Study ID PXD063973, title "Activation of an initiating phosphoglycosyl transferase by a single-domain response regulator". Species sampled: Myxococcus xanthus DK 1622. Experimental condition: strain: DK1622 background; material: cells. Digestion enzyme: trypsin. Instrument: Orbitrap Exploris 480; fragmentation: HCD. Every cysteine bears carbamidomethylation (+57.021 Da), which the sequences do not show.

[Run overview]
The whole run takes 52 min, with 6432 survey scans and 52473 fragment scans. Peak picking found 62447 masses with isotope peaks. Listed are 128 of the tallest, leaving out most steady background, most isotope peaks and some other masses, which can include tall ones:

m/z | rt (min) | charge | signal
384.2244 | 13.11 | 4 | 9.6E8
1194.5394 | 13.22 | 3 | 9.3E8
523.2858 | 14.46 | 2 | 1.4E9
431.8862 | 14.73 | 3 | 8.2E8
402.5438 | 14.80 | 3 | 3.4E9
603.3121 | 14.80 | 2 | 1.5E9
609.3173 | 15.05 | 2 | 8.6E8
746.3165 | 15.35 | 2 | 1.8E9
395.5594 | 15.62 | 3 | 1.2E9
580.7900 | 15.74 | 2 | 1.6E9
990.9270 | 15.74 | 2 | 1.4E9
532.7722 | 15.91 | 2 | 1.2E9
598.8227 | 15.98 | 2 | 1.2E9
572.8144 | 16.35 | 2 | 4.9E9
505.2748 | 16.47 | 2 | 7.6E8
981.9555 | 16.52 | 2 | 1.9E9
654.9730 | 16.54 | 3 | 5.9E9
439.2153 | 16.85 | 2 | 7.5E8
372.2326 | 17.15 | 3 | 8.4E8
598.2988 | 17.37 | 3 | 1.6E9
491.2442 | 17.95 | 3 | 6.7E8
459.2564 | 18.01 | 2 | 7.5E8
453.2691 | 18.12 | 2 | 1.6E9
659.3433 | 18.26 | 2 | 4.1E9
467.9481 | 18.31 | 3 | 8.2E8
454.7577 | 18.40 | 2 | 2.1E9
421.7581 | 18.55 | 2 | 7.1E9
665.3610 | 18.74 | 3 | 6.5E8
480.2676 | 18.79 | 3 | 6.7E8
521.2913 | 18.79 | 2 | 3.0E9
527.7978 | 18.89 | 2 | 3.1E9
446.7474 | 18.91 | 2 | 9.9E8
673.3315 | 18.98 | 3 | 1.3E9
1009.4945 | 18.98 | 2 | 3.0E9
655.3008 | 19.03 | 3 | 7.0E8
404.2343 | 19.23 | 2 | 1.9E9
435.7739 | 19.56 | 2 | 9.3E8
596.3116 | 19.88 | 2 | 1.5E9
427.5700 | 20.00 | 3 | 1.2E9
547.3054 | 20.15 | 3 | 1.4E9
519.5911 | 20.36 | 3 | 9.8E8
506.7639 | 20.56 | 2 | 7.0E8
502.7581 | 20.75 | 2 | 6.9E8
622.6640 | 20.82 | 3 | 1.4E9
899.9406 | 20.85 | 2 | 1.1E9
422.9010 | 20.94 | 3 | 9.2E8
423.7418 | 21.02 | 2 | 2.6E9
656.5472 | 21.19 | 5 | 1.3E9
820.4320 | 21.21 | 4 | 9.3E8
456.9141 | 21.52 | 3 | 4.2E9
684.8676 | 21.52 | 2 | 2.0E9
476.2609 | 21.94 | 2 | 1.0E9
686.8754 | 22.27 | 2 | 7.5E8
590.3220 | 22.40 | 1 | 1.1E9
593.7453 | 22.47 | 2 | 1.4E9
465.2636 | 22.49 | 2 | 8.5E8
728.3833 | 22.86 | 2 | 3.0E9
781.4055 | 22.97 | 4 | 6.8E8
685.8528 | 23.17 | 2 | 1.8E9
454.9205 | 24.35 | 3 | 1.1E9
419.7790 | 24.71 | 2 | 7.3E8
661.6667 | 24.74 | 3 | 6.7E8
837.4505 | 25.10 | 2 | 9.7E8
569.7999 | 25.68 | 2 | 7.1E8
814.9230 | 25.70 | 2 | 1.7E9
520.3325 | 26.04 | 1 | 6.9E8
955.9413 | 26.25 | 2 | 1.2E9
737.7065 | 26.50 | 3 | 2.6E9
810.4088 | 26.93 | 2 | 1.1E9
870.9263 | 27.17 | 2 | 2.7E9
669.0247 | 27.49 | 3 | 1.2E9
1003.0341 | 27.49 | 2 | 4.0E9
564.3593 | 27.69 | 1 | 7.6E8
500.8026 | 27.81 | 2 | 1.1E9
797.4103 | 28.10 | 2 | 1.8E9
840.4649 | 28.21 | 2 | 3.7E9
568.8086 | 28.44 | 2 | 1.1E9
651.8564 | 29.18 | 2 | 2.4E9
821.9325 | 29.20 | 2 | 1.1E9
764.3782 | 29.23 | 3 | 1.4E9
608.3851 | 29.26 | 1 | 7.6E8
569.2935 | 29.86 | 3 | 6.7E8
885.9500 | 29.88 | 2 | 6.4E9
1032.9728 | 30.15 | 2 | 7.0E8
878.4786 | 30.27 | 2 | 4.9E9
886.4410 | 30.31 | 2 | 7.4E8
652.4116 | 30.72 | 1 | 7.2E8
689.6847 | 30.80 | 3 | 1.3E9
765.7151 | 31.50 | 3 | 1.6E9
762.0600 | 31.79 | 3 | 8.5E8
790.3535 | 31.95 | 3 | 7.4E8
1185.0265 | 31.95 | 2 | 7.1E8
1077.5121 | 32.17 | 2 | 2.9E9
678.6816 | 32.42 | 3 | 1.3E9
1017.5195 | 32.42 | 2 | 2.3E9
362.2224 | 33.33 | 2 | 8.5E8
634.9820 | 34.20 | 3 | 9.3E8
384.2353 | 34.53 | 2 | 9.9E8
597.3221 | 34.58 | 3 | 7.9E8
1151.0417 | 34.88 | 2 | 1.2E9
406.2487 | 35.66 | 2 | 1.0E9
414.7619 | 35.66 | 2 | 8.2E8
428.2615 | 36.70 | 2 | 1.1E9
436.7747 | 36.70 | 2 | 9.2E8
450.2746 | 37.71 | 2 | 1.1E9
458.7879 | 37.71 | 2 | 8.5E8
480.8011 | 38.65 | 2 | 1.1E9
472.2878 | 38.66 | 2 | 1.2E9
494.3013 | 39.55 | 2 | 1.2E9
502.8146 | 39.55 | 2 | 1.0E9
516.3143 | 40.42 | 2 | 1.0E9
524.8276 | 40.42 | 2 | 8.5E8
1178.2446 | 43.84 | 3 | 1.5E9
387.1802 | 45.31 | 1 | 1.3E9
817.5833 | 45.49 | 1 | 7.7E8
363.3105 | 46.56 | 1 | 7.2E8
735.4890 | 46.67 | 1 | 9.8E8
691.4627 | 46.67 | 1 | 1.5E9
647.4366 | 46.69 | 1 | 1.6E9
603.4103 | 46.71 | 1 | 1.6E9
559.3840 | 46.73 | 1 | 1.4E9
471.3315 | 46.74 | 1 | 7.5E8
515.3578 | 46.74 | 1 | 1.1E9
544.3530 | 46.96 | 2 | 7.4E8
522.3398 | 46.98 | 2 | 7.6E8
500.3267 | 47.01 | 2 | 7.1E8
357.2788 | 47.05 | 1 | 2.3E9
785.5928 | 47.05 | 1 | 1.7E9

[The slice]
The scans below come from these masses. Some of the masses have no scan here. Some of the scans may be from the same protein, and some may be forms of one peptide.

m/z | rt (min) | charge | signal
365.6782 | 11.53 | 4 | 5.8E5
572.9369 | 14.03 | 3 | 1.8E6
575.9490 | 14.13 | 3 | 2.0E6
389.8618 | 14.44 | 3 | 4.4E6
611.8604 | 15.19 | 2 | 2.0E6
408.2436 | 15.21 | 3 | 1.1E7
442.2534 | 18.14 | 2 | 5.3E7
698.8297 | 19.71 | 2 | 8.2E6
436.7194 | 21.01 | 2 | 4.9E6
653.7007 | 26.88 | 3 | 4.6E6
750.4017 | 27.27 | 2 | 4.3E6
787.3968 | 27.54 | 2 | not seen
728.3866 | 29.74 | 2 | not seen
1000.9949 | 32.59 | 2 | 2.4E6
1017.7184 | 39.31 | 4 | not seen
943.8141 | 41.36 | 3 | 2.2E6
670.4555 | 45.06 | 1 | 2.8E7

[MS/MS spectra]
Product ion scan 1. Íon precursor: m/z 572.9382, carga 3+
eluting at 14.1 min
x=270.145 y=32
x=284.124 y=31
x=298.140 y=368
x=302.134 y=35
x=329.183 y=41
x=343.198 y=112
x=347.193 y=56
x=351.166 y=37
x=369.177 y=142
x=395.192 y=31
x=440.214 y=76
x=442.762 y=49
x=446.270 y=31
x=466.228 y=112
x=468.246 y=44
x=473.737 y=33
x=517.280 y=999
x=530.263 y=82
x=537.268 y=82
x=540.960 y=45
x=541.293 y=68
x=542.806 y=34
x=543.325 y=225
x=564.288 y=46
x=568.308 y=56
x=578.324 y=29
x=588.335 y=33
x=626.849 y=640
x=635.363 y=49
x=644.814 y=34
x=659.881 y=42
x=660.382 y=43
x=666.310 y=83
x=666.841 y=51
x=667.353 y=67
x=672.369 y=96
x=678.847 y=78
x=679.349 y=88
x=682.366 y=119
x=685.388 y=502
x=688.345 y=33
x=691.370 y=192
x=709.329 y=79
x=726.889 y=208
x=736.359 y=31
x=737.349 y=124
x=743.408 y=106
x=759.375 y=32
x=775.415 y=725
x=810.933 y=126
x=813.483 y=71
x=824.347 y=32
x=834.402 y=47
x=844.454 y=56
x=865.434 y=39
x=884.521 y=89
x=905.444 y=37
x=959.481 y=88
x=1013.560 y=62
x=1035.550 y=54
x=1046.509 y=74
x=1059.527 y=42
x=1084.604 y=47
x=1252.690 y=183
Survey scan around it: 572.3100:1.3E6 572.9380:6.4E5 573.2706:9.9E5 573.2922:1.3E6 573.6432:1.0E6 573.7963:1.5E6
Potential peptides: {"MNDPLSPQSNDSQKR": "90%"}
Ions assigned: 530.26 (y9++) | 678.85 (y12++) | 679.35 (y12++ iso1) | 736.36 (y13++) | 834.40 (y7) | 1059.53 (y9)
Likely also present: VSDTAEPSALR, charge 2, m/z 573.29; its peaks: 302.13 (b3) | 446.27 (y4) | 543.33 (y5) | 672.37 (y6) | 743.41 (y7) | 844.45 (y8) | 959.48 (y9) | 1046.51 (y10)

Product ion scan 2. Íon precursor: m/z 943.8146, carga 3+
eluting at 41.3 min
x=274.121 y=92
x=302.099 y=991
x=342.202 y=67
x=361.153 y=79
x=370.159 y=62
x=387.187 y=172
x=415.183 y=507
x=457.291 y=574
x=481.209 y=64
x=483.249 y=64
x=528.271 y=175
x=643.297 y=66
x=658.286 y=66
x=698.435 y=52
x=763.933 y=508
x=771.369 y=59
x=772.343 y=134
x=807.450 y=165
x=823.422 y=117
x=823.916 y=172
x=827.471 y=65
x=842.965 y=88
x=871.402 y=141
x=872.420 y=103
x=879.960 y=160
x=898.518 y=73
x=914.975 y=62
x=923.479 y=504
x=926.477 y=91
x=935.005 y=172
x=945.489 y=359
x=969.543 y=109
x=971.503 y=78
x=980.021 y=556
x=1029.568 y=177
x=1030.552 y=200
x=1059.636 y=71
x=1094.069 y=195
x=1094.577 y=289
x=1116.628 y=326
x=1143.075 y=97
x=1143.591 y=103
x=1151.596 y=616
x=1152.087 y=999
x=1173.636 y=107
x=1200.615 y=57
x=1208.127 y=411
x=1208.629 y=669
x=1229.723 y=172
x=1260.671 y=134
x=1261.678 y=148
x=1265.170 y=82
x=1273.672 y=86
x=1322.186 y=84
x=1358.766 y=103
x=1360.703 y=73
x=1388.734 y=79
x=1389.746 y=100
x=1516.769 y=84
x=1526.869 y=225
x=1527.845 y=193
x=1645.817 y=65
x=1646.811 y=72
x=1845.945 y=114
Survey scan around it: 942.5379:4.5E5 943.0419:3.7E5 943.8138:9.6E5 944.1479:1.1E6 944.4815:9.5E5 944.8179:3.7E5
Potential peptides: {"DADLLDEVISLEQQSGFAAEQIPGKR": "99%"}
Ions assigned: 302.10 (b3) | 342.20 (internal DLL) | 387.19 (a4) | 415.18 (b4) | 457.29 (y4) | 528.27 (b5) | 643.30 (b6) | 698.44 (y6) | 772.34 (b7) | 823.42 (y15++) | 823.92 (y15++ iso1) | 827.47 (y7) | 871.40 (b8) | 879.96 (y16++) | 898.52 (y8) | 914.98 (y17-NH3++) | 923.48 (y17++) | 969.54 (y9) | 971.50 (y18-NH3++) | 980.02 (y18++) | 1029.57 (y19++) | 1094.07 (y20++) | 1094.58 (y20++ iso1) | 1116.63 (y10) | 1143.08 (y21-NH3++) | 1151.60 (y21++) | 1173.64 (y11) | 1208.13 (y22++) | 1208.63 (y22++ iso1) | 1260.67 (y12) | 1261.68 (y12 iso1) | 1322.19 (y24++) | 1388.73 (y13) | 1389.75 (y13 iso1) | 1516.77 (y14) | 1645.82 (y15) | 1646.81 (y15 iso1) | 1845.95 (y17)

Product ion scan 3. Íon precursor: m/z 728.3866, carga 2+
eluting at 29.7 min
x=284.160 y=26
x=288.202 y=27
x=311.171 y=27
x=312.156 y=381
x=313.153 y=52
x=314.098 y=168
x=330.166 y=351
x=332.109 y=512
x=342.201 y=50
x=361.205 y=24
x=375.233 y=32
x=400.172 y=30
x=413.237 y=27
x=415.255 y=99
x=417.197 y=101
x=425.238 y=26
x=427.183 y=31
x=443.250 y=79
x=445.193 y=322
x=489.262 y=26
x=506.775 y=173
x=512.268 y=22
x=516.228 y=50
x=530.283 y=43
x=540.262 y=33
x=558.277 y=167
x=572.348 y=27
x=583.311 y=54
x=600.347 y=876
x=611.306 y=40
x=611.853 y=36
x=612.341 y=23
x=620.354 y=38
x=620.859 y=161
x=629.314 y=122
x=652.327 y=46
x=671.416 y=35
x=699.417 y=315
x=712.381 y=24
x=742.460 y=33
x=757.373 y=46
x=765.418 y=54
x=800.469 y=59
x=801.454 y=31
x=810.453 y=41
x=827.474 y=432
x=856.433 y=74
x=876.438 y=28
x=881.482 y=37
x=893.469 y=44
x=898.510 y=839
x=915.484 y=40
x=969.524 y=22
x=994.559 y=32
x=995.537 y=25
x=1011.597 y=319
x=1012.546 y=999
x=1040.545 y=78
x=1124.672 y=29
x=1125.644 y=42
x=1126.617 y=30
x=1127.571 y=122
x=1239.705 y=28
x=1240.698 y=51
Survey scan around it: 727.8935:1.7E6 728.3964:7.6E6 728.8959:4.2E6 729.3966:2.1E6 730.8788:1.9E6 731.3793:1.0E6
Potential peptides: {"DTDLLAQVPGASLR": "90%"}
Ions assigned: 288.20 (y2) | 312.16 (internal TDL-H2O) | 313.15 (internal PGAS) | 314.10 (b3-H2O) | 330.17 (internal TDL) | 332.11 (b3) | 342.20 (internal DLL) | 375.23 (y3) | 413.24 (internal DLLA) | 417.20 (a4) | 427.18 (b4-H2O) | 443.25 (internal TDLL) | 445.19 (b4) | 530.28 (a5) | 540.26 (b5-H2O) | 558.28 (b5) | 600.35 (y6) | 611.31 (b6-H2O) | 620.35 (y12++) | 629.31 (b6) | 699.42 (y7) | 757.37 (b7) | 810.45 (y8-NH3) | 827.47 (y8) | 856.43 (b8) | 881.48 (y9-NH3) | 898.51 (y9) | 994.56 (y10-NH3) | 1011.60 (y10) | 1124.67 (y11) | 1239.71 (y12)

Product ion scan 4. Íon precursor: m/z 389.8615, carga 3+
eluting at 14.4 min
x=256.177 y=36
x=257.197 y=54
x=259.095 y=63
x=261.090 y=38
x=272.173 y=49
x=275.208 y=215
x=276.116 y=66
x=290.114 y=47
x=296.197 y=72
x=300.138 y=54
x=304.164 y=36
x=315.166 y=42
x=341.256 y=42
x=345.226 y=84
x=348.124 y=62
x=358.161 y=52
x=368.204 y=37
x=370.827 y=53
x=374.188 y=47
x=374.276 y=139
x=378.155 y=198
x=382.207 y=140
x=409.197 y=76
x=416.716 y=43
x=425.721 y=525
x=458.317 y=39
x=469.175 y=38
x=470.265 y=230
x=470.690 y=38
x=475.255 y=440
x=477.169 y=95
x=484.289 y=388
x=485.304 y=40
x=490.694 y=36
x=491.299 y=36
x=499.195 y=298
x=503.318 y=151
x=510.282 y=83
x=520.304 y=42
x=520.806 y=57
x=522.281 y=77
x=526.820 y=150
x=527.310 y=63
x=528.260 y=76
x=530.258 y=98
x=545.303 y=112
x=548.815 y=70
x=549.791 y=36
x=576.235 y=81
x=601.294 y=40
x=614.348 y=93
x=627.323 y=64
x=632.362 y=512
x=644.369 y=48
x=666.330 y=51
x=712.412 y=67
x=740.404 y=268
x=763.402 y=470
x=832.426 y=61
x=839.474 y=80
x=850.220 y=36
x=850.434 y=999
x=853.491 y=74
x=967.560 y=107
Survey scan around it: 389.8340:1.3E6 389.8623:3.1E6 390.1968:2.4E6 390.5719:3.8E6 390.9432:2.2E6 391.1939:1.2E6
Potential peptides: {"SMVSMEEVKK": "99%"}
Ions assigned: 257.20 (y2-H2O) | 259.10 (internal EE) | 261.09 (internal ME) | 275.21 (y2) | 300.14 (b3-H2O) | 348.12 (internal SME) | 358.16 (internal EEV) | 374.28 (y3) | 382.21 (y6++) | 416.72 (y7-H2O++) | 425.72 (y7++) | 475.26 (y8++) | 485.30 (y4-H2O) | 503.32 (y4) | 614.35 (y5-H2O) | 632.36 (y5) | 763.40 (y6) | 832.43 (y7-H2O) | 850.43 (y7)

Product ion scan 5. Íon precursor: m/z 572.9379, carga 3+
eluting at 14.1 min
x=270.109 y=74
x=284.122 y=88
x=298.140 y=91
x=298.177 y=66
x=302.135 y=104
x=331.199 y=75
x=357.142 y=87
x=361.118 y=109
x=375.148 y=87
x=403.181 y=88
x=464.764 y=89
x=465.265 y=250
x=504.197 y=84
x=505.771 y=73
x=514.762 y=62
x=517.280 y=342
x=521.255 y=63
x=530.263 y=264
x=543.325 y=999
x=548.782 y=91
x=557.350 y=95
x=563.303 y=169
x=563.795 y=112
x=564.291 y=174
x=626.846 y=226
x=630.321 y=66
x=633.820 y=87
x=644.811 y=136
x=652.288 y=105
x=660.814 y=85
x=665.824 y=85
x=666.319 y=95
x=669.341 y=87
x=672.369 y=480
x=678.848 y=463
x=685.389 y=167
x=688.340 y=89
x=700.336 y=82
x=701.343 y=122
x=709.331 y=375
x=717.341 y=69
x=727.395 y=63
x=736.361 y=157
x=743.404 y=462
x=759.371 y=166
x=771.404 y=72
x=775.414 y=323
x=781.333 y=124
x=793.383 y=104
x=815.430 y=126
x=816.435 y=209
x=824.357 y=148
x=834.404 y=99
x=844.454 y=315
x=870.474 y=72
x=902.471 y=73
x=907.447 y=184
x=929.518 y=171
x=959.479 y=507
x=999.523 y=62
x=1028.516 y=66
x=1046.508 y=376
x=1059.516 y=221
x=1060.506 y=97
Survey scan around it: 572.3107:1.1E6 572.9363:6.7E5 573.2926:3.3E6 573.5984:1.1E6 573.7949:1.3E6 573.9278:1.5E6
Same precursor as scan 1 and at about the same time. Shared peaks include scan 1's y7, y9, y9++, y12++ and y13++.
Potential peptides: {"MNDPLSPQSNDSQKR": "90%"}
Ions assigned: 361.12 (b3) | 521.26 (y9-H2O++) | 530.26 (y9++) | 630.32 (y11++) | 678.85 (y12++) | 736.36 (y13++) | 793.38 (y14++) | 834.40 (y7) | 1059.52 (y9)
Likely also present: VSDTAEPSALR, charge 2, m/z 573.29; its peaks: 302.14 (b3) | 403.18 (b4) | 543.33 (y5) | 672.37 (y6) | 743.40 (y7) | 844.45 (y8) | 959.48 (y9) | 1046.51 (y10)

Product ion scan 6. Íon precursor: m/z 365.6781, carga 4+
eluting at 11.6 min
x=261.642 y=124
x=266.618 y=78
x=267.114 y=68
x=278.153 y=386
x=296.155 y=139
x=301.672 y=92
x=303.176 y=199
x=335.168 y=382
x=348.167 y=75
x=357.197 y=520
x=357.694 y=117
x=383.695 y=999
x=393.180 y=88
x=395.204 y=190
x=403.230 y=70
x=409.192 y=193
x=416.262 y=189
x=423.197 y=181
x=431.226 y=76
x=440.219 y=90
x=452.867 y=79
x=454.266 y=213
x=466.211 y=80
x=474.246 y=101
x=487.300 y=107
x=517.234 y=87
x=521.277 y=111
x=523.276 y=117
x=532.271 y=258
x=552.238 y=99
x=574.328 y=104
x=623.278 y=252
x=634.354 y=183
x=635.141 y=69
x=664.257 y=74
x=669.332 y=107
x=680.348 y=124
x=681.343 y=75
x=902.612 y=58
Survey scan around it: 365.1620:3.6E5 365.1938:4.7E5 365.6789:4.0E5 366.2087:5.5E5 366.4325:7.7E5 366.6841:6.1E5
Potential peptides: {"AAEHGLDPHEVER": "90%"}
Ions assigned: 335.17 (y5++) | 383.70 (y6++) | 403.23 (y3) | 423.20 (internal HGLD) | 466.21 (b5) | 532.27 (y4) | 669.33 (y5)

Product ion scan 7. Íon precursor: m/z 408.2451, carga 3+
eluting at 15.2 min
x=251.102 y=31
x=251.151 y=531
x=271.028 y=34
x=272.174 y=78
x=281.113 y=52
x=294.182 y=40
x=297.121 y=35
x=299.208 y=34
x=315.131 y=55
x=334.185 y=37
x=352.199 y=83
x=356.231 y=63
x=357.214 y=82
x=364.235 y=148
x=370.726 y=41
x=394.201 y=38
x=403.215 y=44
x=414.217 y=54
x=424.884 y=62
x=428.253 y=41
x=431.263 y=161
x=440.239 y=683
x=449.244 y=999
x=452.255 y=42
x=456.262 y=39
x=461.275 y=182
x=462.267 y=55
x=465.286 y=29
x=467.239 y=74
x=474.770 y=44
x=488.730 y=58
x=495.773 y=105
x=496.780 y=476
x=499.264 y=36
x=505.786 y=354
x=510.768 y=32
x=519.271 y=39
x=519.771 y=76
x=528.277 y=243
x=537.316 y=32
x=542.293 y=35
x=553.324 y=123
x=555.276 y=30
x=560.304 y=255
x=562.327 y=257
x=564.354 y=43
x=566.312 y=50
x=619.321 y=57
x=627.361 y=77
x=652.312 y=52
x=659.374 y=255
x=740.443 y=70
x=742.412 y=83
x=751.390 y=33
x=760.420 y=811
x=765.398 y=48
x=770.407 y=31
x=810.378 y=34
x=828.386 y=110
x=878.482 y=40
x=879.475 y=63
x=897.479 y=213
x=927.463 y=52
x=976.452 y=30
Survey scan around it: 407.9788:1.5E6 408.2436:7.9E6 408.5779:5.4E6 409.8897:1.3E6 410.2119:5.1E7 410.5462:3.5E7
Potential peptides: {"VIIHTVEGQVK": "99%"}
Ions assigned: 251.15 (internal IH) | 297.12 (internal EGQ-H2O) | 315.13 (internal EGQ) | 334.19 (internal IHT-H2O) | 352.20 (internal IHT) | 356.23 (y3-H2O) | 357.21 (y3-NH3) | 364.24 (internal IIH) | 431.26 (y4) | 440.24 (y8-H2O++) | 449.24 (y8++) | 465.29 (internal IIHT) | 496.78 (y9-H2O++) | 505.79 (y9++) | 542.29 (y5-H2O) | 553.32 (y10-H2O++) | 560.30 (y5) | 562.33 (y10++) | 564.35 (b5) | 659.37 (y6) | 742.41 (y7-H2O) | 760.42 (y7) | 879.48 (y8-H2O) | 897.48 (y8)

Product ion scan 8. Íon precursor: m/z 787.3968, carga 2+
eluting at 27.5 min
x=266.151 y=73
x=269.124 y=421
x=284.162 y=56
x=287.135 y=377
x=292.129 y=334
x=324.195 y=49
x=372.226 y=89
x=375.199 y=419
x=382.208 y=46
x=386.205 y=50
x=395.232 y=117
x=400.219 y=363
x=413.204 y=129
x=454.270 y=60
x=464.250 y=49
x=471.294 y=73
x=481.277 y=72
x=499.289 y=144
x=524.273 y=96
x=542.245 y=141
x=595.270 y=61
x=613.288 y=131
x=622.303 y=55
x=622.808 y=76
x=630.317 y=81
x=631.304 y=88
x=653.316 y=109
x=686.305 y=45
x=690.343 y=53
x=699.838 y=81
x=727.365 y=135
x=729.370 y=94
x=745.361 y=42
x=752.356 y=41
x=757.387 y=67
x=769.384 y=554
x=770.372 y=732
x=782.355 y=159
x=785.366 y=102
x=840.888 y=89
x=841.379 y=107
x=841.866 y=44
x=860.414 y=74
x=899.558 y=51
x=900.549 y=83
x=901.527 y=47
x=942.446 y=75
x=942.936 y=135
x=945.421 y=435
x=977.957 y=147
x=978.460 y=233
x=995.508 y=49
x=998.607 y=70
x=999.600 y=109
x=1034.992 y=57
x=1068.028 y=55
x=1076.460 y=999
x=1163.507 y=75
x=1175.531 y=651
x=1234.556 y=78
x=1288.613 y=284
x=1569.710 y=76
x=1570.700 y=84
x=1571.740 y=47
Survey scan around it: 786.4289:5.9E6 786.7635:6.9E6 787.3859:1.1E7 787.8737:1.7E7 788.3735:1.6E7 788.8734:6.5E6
Potential peptides: no peptide assigned
Part of the spectrum fits: SGFIASVQPTHATSDMPWAEAR, charge 3, m/z 787.04; its peaks: 292.13 (b3) | 375.20 (y3) | 729.37 (y6) | 860.41 (y7) | 1234.56 (y11) | 1569.71 (y14)

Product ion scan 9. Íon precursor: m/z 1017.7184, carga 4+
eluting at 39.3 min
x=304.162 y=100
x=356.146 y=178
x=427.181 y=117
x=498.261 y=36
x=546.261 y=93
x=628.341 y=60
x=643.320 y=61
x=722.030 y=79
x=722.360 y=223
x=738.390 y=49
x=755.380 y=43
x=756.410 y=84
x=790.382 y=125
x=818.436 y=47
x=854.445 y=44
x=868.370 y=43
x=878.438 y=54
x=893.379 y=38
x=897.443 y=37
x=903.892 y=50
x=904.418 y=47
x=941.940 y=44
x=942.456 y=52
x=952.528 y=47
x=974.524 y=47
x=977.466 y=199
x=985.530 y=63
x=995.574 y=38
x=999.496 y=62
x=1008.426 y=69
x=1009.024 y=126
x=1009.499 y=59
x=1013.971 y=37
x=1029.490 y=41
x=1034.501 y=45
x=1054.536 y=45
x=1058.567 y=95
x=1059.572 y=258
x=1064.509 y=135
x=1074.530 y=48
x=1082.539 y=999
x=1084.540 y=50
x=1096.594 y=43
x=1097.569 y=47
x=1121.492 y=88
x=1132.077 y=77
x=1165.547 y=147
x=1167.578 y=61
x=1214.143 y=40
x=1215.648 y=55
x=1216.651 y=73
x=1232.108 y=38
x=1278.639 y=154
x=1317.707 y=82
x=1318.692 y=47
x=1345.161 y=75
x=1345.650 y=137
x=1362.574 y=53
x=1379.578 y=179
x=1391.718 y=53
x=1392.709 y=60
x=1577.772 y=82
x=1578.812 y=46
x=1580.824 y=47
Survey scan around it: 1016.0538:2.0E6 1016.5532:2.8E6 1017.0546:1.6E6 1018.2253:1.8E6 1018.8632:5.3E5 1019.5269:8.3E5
Potential peptides: {"TPSAEEMFDLSGNPEEAVPLAAANEFLAHGHFAPTDER": "90%"}
Ions assigned: 304.16 (y2) | 356.15 (internal PEE) | 722.03 (y20+++) | 893.38 (b8) | 897.44 (y16-H2O++) | 941.94 (y17++) | 977.47 (y18++) | 1029.49 (y9) | 1082.54 (y20++) | 1121.49 (b10) | 1132.08 (y21++) | 1167.58 (y22++) | 1232.11 (y23++) | 1345.16 (y25++) | 1362.57 (b13-NH3) | 1379.58 (b13)

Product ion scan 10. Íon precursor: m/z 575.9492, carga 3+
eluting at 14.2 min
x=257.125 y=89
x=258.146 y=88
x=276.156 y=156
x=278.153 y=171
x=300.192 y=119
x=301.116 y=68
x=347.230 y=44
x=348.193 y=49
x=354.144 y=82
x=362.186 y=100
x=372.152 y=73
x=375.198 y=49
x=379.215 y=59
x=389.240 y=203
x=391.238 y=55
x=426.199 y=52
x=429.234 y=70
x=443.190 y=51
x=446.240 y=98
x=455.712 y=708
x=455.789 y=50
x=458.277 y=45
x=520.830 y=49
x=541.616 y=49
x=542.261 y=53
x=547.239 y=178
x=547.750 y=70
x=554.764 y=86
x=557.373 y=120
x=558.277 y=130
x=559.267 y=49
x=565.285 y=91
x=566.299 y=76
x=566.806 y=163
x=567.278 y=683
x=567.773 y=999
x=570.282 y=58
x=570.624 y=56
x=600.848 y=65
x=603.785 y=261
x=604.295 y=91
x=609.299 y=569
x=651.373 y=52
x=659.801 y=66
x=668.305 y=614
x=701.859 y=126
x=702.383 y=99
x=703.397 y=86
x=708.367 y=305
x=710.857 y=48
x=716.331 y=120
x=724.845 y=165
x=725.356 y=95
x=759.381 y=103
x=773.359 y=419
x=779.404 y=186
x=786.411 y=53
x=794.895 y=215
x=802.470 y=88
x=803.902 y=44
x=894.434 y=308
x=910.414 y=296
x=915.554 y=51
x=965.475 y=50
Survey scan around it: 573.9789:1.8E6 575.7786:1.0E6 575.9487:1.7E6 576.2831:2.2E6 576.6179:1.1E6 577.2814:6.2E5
Potential peptides: {"HADNREQQNLEIMK": "99%"}
Ions assigned: 278.15 (y2) | 301.12 (internal ADN) | 391.24 (y3) | 426.20 (b7++) | 429.23 (y7-H2O++) | 547.24 (b9++) | 558.28 (y9-NH3++) | 570.28 (precursor-NH3+++) | 603.79 (b10++) | 659.80 (b11-NH3++) | 668.31 (b11++) | 701.86 (y11++) | 716.33 (b12-NH3++) | 724.85 (b12++) | 759.38 (y12++) | 794.90 (y13++)
Likely also present: AGGADAVYAEAR, charge 2, m/z 575.78; its peaks: 257.13 (b4) | 372.15 (b5) | 375.20 (y3) | 443.19 (b6) | 542.26 (b7) | 609.30 (y5) | 708.37 (y6) | 779.40 (y7) | 894.43 (y8) | 965.48 (y9)

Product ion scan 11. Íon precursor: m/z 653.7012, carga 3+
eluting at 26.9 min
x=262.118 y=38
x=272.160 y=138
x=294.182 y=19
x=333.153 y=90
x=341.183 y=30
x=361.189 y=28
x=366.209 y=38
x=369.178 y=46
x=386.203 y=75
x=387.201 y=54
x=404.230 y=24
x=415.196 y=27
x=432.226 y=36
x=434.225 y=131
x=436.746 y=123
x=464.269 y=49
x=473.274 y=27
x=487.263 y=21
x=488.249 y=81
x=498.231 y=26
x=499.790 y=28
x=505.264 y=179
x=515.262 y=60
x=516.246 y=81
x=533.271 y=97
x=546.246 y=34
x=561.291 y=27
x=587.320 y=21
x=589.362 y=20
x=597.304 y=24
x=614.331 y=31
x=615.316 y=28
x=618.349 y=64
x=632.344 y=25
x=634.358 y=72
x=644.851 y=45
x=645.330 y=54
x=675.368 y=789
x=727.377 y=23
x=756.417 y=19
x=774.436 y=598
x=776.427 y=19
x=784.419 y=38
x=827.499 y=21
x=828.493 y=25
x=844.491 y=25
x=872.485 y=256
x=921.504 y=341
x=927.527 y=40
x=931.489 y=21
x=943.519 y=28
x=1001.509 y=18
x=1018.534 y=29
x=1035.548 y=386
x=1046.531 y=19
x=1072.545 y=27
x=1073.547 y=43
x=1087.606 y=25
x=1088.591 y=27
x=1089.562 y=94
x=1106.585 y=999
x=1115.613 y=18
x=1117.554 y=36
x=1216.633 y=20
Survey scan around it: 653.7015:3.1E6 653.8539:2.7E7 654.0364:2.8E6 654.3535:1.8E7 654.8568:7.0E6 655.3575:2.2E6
Potential peptides: {"KVTASFPITAAPGETVTLR": "90%"}
Ions assigned: 366.21 (b7++) | 436.75 (y8++) | 464.27 (b9-H2O++) | 473.27 (b9++) | 499.79 (b10-H2O++) | 589.36 (y5) | 634.36 (b6) | 727.38 (b15-H2O++) | 844.49 (b8) | 872.49 (y8) | 927.53 (b9-H2O) | 943.52 (y9) | 1087.61 (b11) | 1115.61 (y11)
Likely also present: TVANFVGLATGEK, charge 2, m/z 653.86; its peaks: 272.16 (b3) | 386.20 (b4) | 434.23 (y4) | 505.26 (y5) | 533.27 (b5) | 618.35 (y6) | 632.34 (b6) | 675.37 (y7) | 774.44 (y8) | 921.50 (y9) | 1035.55 (y10) | 1106.59 (y11)

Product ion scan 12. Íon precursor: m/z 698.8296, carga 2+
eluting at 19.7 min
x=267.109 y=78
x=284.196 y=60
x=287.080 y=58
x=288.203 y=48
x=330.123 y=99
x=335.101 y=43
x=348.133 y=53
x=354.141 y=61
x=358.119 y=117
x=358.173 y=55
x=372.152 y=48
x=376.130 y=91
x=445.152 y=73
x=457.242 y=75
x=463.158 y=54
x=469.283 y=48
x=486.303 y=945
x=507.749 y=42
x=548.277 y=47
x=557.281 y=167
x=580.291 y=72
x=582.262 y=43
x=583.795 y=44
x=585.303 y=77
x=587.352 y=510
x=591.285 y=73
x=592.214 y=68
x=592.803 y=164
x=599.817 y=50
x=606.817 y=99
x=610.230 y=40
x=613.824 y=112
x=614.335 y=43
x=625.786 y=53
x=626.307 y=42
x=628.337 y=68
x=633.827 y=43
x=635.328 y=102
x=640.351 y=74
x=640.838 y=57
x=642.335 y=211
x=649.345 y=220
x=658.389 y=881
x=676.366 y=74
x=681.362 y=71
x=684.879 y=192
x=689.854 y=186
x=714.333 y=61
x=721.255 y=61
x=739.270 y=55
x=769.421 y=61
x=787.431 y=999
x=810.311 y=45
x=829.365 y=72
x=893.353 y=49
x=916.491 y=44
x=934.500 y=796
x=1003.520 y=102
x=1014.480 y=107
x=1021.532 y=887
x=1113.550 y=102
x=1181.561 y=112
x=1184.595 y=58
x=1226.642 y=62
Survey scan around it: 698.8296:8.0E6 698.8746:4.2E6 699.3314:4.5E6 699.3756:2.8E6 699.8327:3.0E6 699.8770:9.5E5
Potential peptides: {"AGSCSFEATPTLR": "99%"}
Ions assigned: 288.20 (y2) | 335.10 (internal SCS) | 348.13 (a4) | 358.12 (b4-H2O) | 376.13 (b4) | 445.15 (b5-H2O) | 463.16 (b5) | 486.30 (y4) | 587.35 (y5) | 591.29 (y10++) | 592.21 (b6-H2O) | 610.23 (b6) | 658.39 (y6) | 721.26 (b7-H2O) | 739.27 (b7) | 769.42 (y7-H2O) | 787.43 (y7) | 810.31 (b8) | 893.35 (b9-H2O) | 916.49 (y8-H2O) | 934.50 (y8) | 1003.52 (y9-H2O) | 1021.53 (y9) | 1181.56 (y10)

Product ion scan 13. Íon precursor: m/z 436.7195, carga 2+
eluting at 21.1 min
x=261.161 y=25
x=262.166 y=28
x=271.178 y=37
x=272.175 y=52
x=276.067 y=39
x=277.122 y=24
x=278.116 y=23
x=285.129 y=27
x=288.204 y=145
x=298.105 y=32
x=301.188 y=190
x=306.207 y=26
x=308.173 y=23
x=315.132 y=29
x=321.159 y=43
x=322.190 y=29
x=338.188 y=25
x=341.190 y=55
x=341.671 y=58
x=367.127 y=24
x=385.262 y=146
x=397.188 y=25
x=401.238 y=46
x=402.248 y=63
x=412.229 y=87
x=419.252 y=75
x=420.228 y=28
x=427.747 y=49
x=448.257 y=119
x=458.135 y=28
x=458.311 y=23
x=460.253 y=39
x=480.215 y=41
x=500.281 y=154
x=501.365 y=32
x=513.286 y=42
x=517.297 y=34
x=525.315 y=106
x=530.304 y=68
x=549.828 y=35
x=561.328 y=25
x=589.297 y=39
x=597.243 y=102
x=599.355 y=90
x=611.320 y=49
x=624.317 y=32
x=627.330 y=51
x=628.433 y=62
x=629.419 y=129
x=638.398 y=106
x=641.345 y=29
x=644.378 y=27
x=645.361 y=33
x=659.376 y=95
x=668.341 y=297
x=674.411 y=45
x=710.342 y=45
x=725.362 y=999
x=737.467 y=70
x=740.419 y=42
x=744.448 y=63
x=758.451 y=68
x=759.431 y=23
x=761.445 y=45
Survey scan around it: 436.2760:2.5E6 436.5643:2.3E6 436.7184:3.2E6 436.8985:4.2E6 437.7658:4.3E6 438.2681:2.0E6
Potential peptides: {"FGGYFGPK": "99%"}
Ions assigned: 278.12 (internal GGY) | 301.19 (y3) | 448.26 (y4) | 611.32 (y5) | 668.34 (y6) | 725.36 (y7)

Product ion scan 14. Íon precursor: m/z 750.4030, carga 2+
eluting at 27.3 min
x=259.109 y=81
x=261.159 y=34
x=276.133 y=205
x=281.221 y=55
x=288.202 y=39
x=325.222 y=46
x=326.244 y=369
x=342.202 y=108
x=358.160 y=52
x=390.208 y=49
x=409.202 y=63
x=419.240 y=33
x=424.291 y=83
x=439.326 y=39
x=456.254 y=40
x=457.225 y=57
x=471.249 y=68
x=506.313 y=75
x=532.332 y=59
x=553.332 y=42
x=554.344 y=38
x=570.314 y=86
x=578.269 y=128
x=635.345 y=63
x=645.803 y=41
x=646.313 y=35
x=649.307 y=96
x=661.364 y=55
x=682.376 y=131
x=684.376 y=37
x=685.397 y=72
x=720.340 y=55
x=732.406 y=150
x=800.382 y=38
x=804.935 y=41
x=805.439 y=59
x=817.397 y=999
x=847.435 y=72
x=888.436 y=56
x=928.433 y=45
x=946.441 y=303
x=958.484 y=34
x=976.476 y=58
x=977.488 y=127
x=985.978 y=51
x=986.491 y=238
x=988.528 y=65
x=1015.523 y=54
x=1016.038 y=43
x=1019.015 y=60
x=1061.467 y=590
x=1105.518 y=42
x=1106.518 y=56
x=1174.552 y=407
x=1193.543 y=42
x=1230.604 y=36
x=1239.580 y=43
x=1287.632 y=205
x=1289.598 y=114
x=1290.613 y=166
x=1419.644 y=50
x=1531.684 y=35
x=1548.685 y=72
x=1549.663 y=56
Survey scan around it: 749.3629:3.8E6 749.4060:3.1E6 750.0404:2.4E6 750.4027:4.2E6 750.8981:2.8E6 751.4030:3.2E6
Potential peptides: {"VLLLDEPAAGMNTR": "90%"}
Ions assigned: 326.24 (b3) | 342.20 (internal LLD) | 358.16 (internal LDE) | 390.21 (y3) | 409.20 (y8++) | 439.33 (b4) | 578.27 (y5) | 649.31 (y6) | 720.34 (y7) | 817.40 (y8) | 928.43 (y9-H2O) | 946.44 (y9) | 1061.47 (y10) | 1174.55 (y11) | 1287.63 (y12)

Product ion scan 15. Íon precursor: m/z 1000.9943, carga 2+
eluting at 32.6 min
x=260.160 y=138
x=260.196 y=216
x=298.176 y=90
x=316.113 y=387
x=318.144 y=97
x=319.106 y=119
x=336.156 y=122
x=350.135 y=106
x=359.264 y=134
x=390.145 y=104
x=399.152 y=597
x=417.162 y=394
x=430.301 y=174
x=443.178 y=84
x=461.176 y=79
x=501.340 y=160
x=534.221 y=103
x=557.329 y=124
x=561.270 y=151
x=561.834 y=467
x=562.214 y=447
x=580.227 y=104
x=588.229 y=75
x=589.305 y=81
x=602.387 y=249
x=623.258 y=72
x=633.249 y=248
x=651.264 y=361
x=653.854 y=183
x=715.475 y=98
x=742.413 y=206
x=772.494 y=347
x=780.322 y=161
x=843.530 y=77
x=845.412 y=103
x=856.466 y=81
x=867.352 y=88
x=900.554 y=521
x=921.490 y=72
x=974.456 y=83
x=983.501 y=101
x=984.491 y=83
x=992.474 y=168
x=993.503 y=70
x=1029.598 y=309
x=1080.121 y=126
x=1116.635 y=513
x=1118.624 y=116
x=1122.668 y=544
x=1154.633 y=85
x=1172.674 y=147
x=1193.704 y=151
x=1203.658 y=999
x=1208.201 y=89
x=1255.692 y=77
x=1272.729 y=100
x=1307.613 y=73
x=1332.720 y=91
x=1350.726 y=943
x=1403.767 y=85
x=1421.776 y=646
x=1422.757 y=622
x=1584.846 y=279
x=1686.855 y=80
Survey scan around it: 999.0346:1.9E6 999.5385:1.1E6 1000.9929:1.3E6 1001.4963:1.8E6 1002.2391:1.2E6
Potential peptides: {"DEATYAFSSEGAGLTAAVLK": "99%"}
Ions assigned: 260.20 (y2) | 316.11 (b3) | 318.14 (internal ATY-H2O) | 336.16 (internal ATY) | 359.26 (y3) | 399.15 (b4-H2O) | 417.16 (b4) | 430.30 (y4) | 501.34 (y5) | 562.21 (b5-H2O) | 580.23 (b5) | 602.39 (y6) | 633.25 (b6-H2O) | 651.26 (b6) | 715.48 (y7) | 772.49 (y8) | 780.32 (b7-H2O) | 843.53 (y9) | 867.35 (b8-H2O) | 900.55 (y10) | 992.47 (precursor-NH3++) | 1029.60 (y11) | 1116.64 (y12) | 1203.66 (y13) | 1332.72 (y14-H2O) | 1350.73 (y14) | 1403.77 (y15-H2O) | 1421.78 (y15) | 1584.85 (y16)

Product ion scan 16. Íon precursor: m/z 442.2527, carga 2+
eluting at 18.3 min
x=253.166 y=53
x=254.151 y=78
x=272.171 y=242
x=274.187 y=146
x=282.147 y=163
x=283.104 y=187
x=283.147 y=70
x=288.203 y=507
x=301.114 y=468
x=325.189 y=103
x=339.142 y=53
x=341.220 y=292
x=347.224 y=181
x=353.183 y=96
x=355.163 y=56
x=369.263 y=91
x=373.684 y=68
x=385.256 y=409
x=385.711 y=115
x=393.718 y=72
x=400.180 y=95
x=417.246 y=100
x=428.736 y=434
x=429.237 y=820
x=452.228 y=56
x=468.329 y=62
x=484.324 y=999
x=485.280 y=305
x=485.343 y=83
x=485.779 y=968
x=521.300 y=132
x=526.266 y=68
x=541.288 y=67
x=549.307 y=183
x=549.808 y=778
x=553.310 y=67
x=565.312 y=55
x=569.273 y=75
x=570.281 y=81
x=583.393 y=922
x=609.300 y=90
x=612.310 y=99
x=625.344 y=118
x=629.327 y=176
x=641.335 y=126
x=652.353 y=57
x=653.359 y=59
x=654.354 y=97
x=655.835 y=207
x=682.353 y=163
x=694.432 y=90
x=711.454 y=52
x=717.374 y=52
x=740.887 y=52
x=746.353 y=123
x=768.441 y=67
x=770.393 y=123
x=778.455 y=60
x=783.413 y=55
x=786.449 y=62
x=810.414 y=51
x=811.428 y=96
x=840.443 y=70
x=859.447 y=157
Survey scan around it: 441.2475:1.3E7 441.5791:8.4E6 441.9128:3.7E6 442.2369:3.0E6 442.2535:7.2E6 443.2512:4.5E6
Potential peptides: unassigned

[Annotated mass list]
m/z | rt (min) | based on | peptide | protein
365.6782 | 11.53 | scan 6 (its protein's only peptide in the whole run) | AAEHGLDPHEVER | pheA (rests on one peptide)
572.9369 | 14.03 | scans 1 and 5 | MNDPLSPQSNDSQKR | yidC
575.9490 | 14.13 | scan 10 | HADNREQQNLEIMK | yidC
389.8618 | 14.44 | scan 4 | SMVSMEEVKK | yidC
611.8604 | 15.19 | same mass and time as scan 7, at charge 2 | VIIHTVEGQVK | Uncharacterized protein (Q1D010)
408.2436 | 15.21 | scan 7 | VIIHTVEGQVK | Uncharacterized protein (Q1D010)
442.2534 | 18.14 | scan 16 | no label | -
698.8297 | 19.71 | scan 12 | AGSCSFEATPTLR | yidC
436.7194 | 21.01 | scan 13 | FGGYFGPK | yidC
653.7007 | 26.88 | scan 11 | KVTASFPITAAPGETVTLR | yidC
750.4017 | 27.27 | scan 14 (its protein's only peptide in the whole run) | VLLLDEPAAGMNTR | livG (rests on one peptide)
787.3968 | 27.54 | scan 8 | no label | -
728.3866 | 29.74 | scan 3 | DTDLLAQVPGASLR | yidC
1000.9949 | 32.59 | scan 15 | DEATYAFSSEGAGLTAAVLK | yidC
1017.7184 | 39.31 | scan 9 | TPSAEEMFDLSGNPEEAVPLAAANEFLAHGHFAPTDER | Uncharacterized protein (Q1D010)
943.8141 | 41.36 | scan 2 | DADLLDEVISLEQQSGFAAEQIPGKR | Uncharacterized protein (Q1D010)
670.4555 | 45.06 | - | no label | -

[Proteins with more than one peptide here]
- Scans 1, 3, 4, 5, 10, 11, 12, 13 and 15: 8 peptides of Membrane protein insertase YidC (yidC, Q1CVG1). These scans cover residues 1-15, 92-111, 302-355, 421-430 and 442-455 of its 603 residues.
- Scans 2, 7 and 9: 3 peptides of Uncharacterized protein (MXAN_5876, Q1D010). These scans cover residues 1030-1067, 2024-2034 and 2040-2065 of its 2138 residues.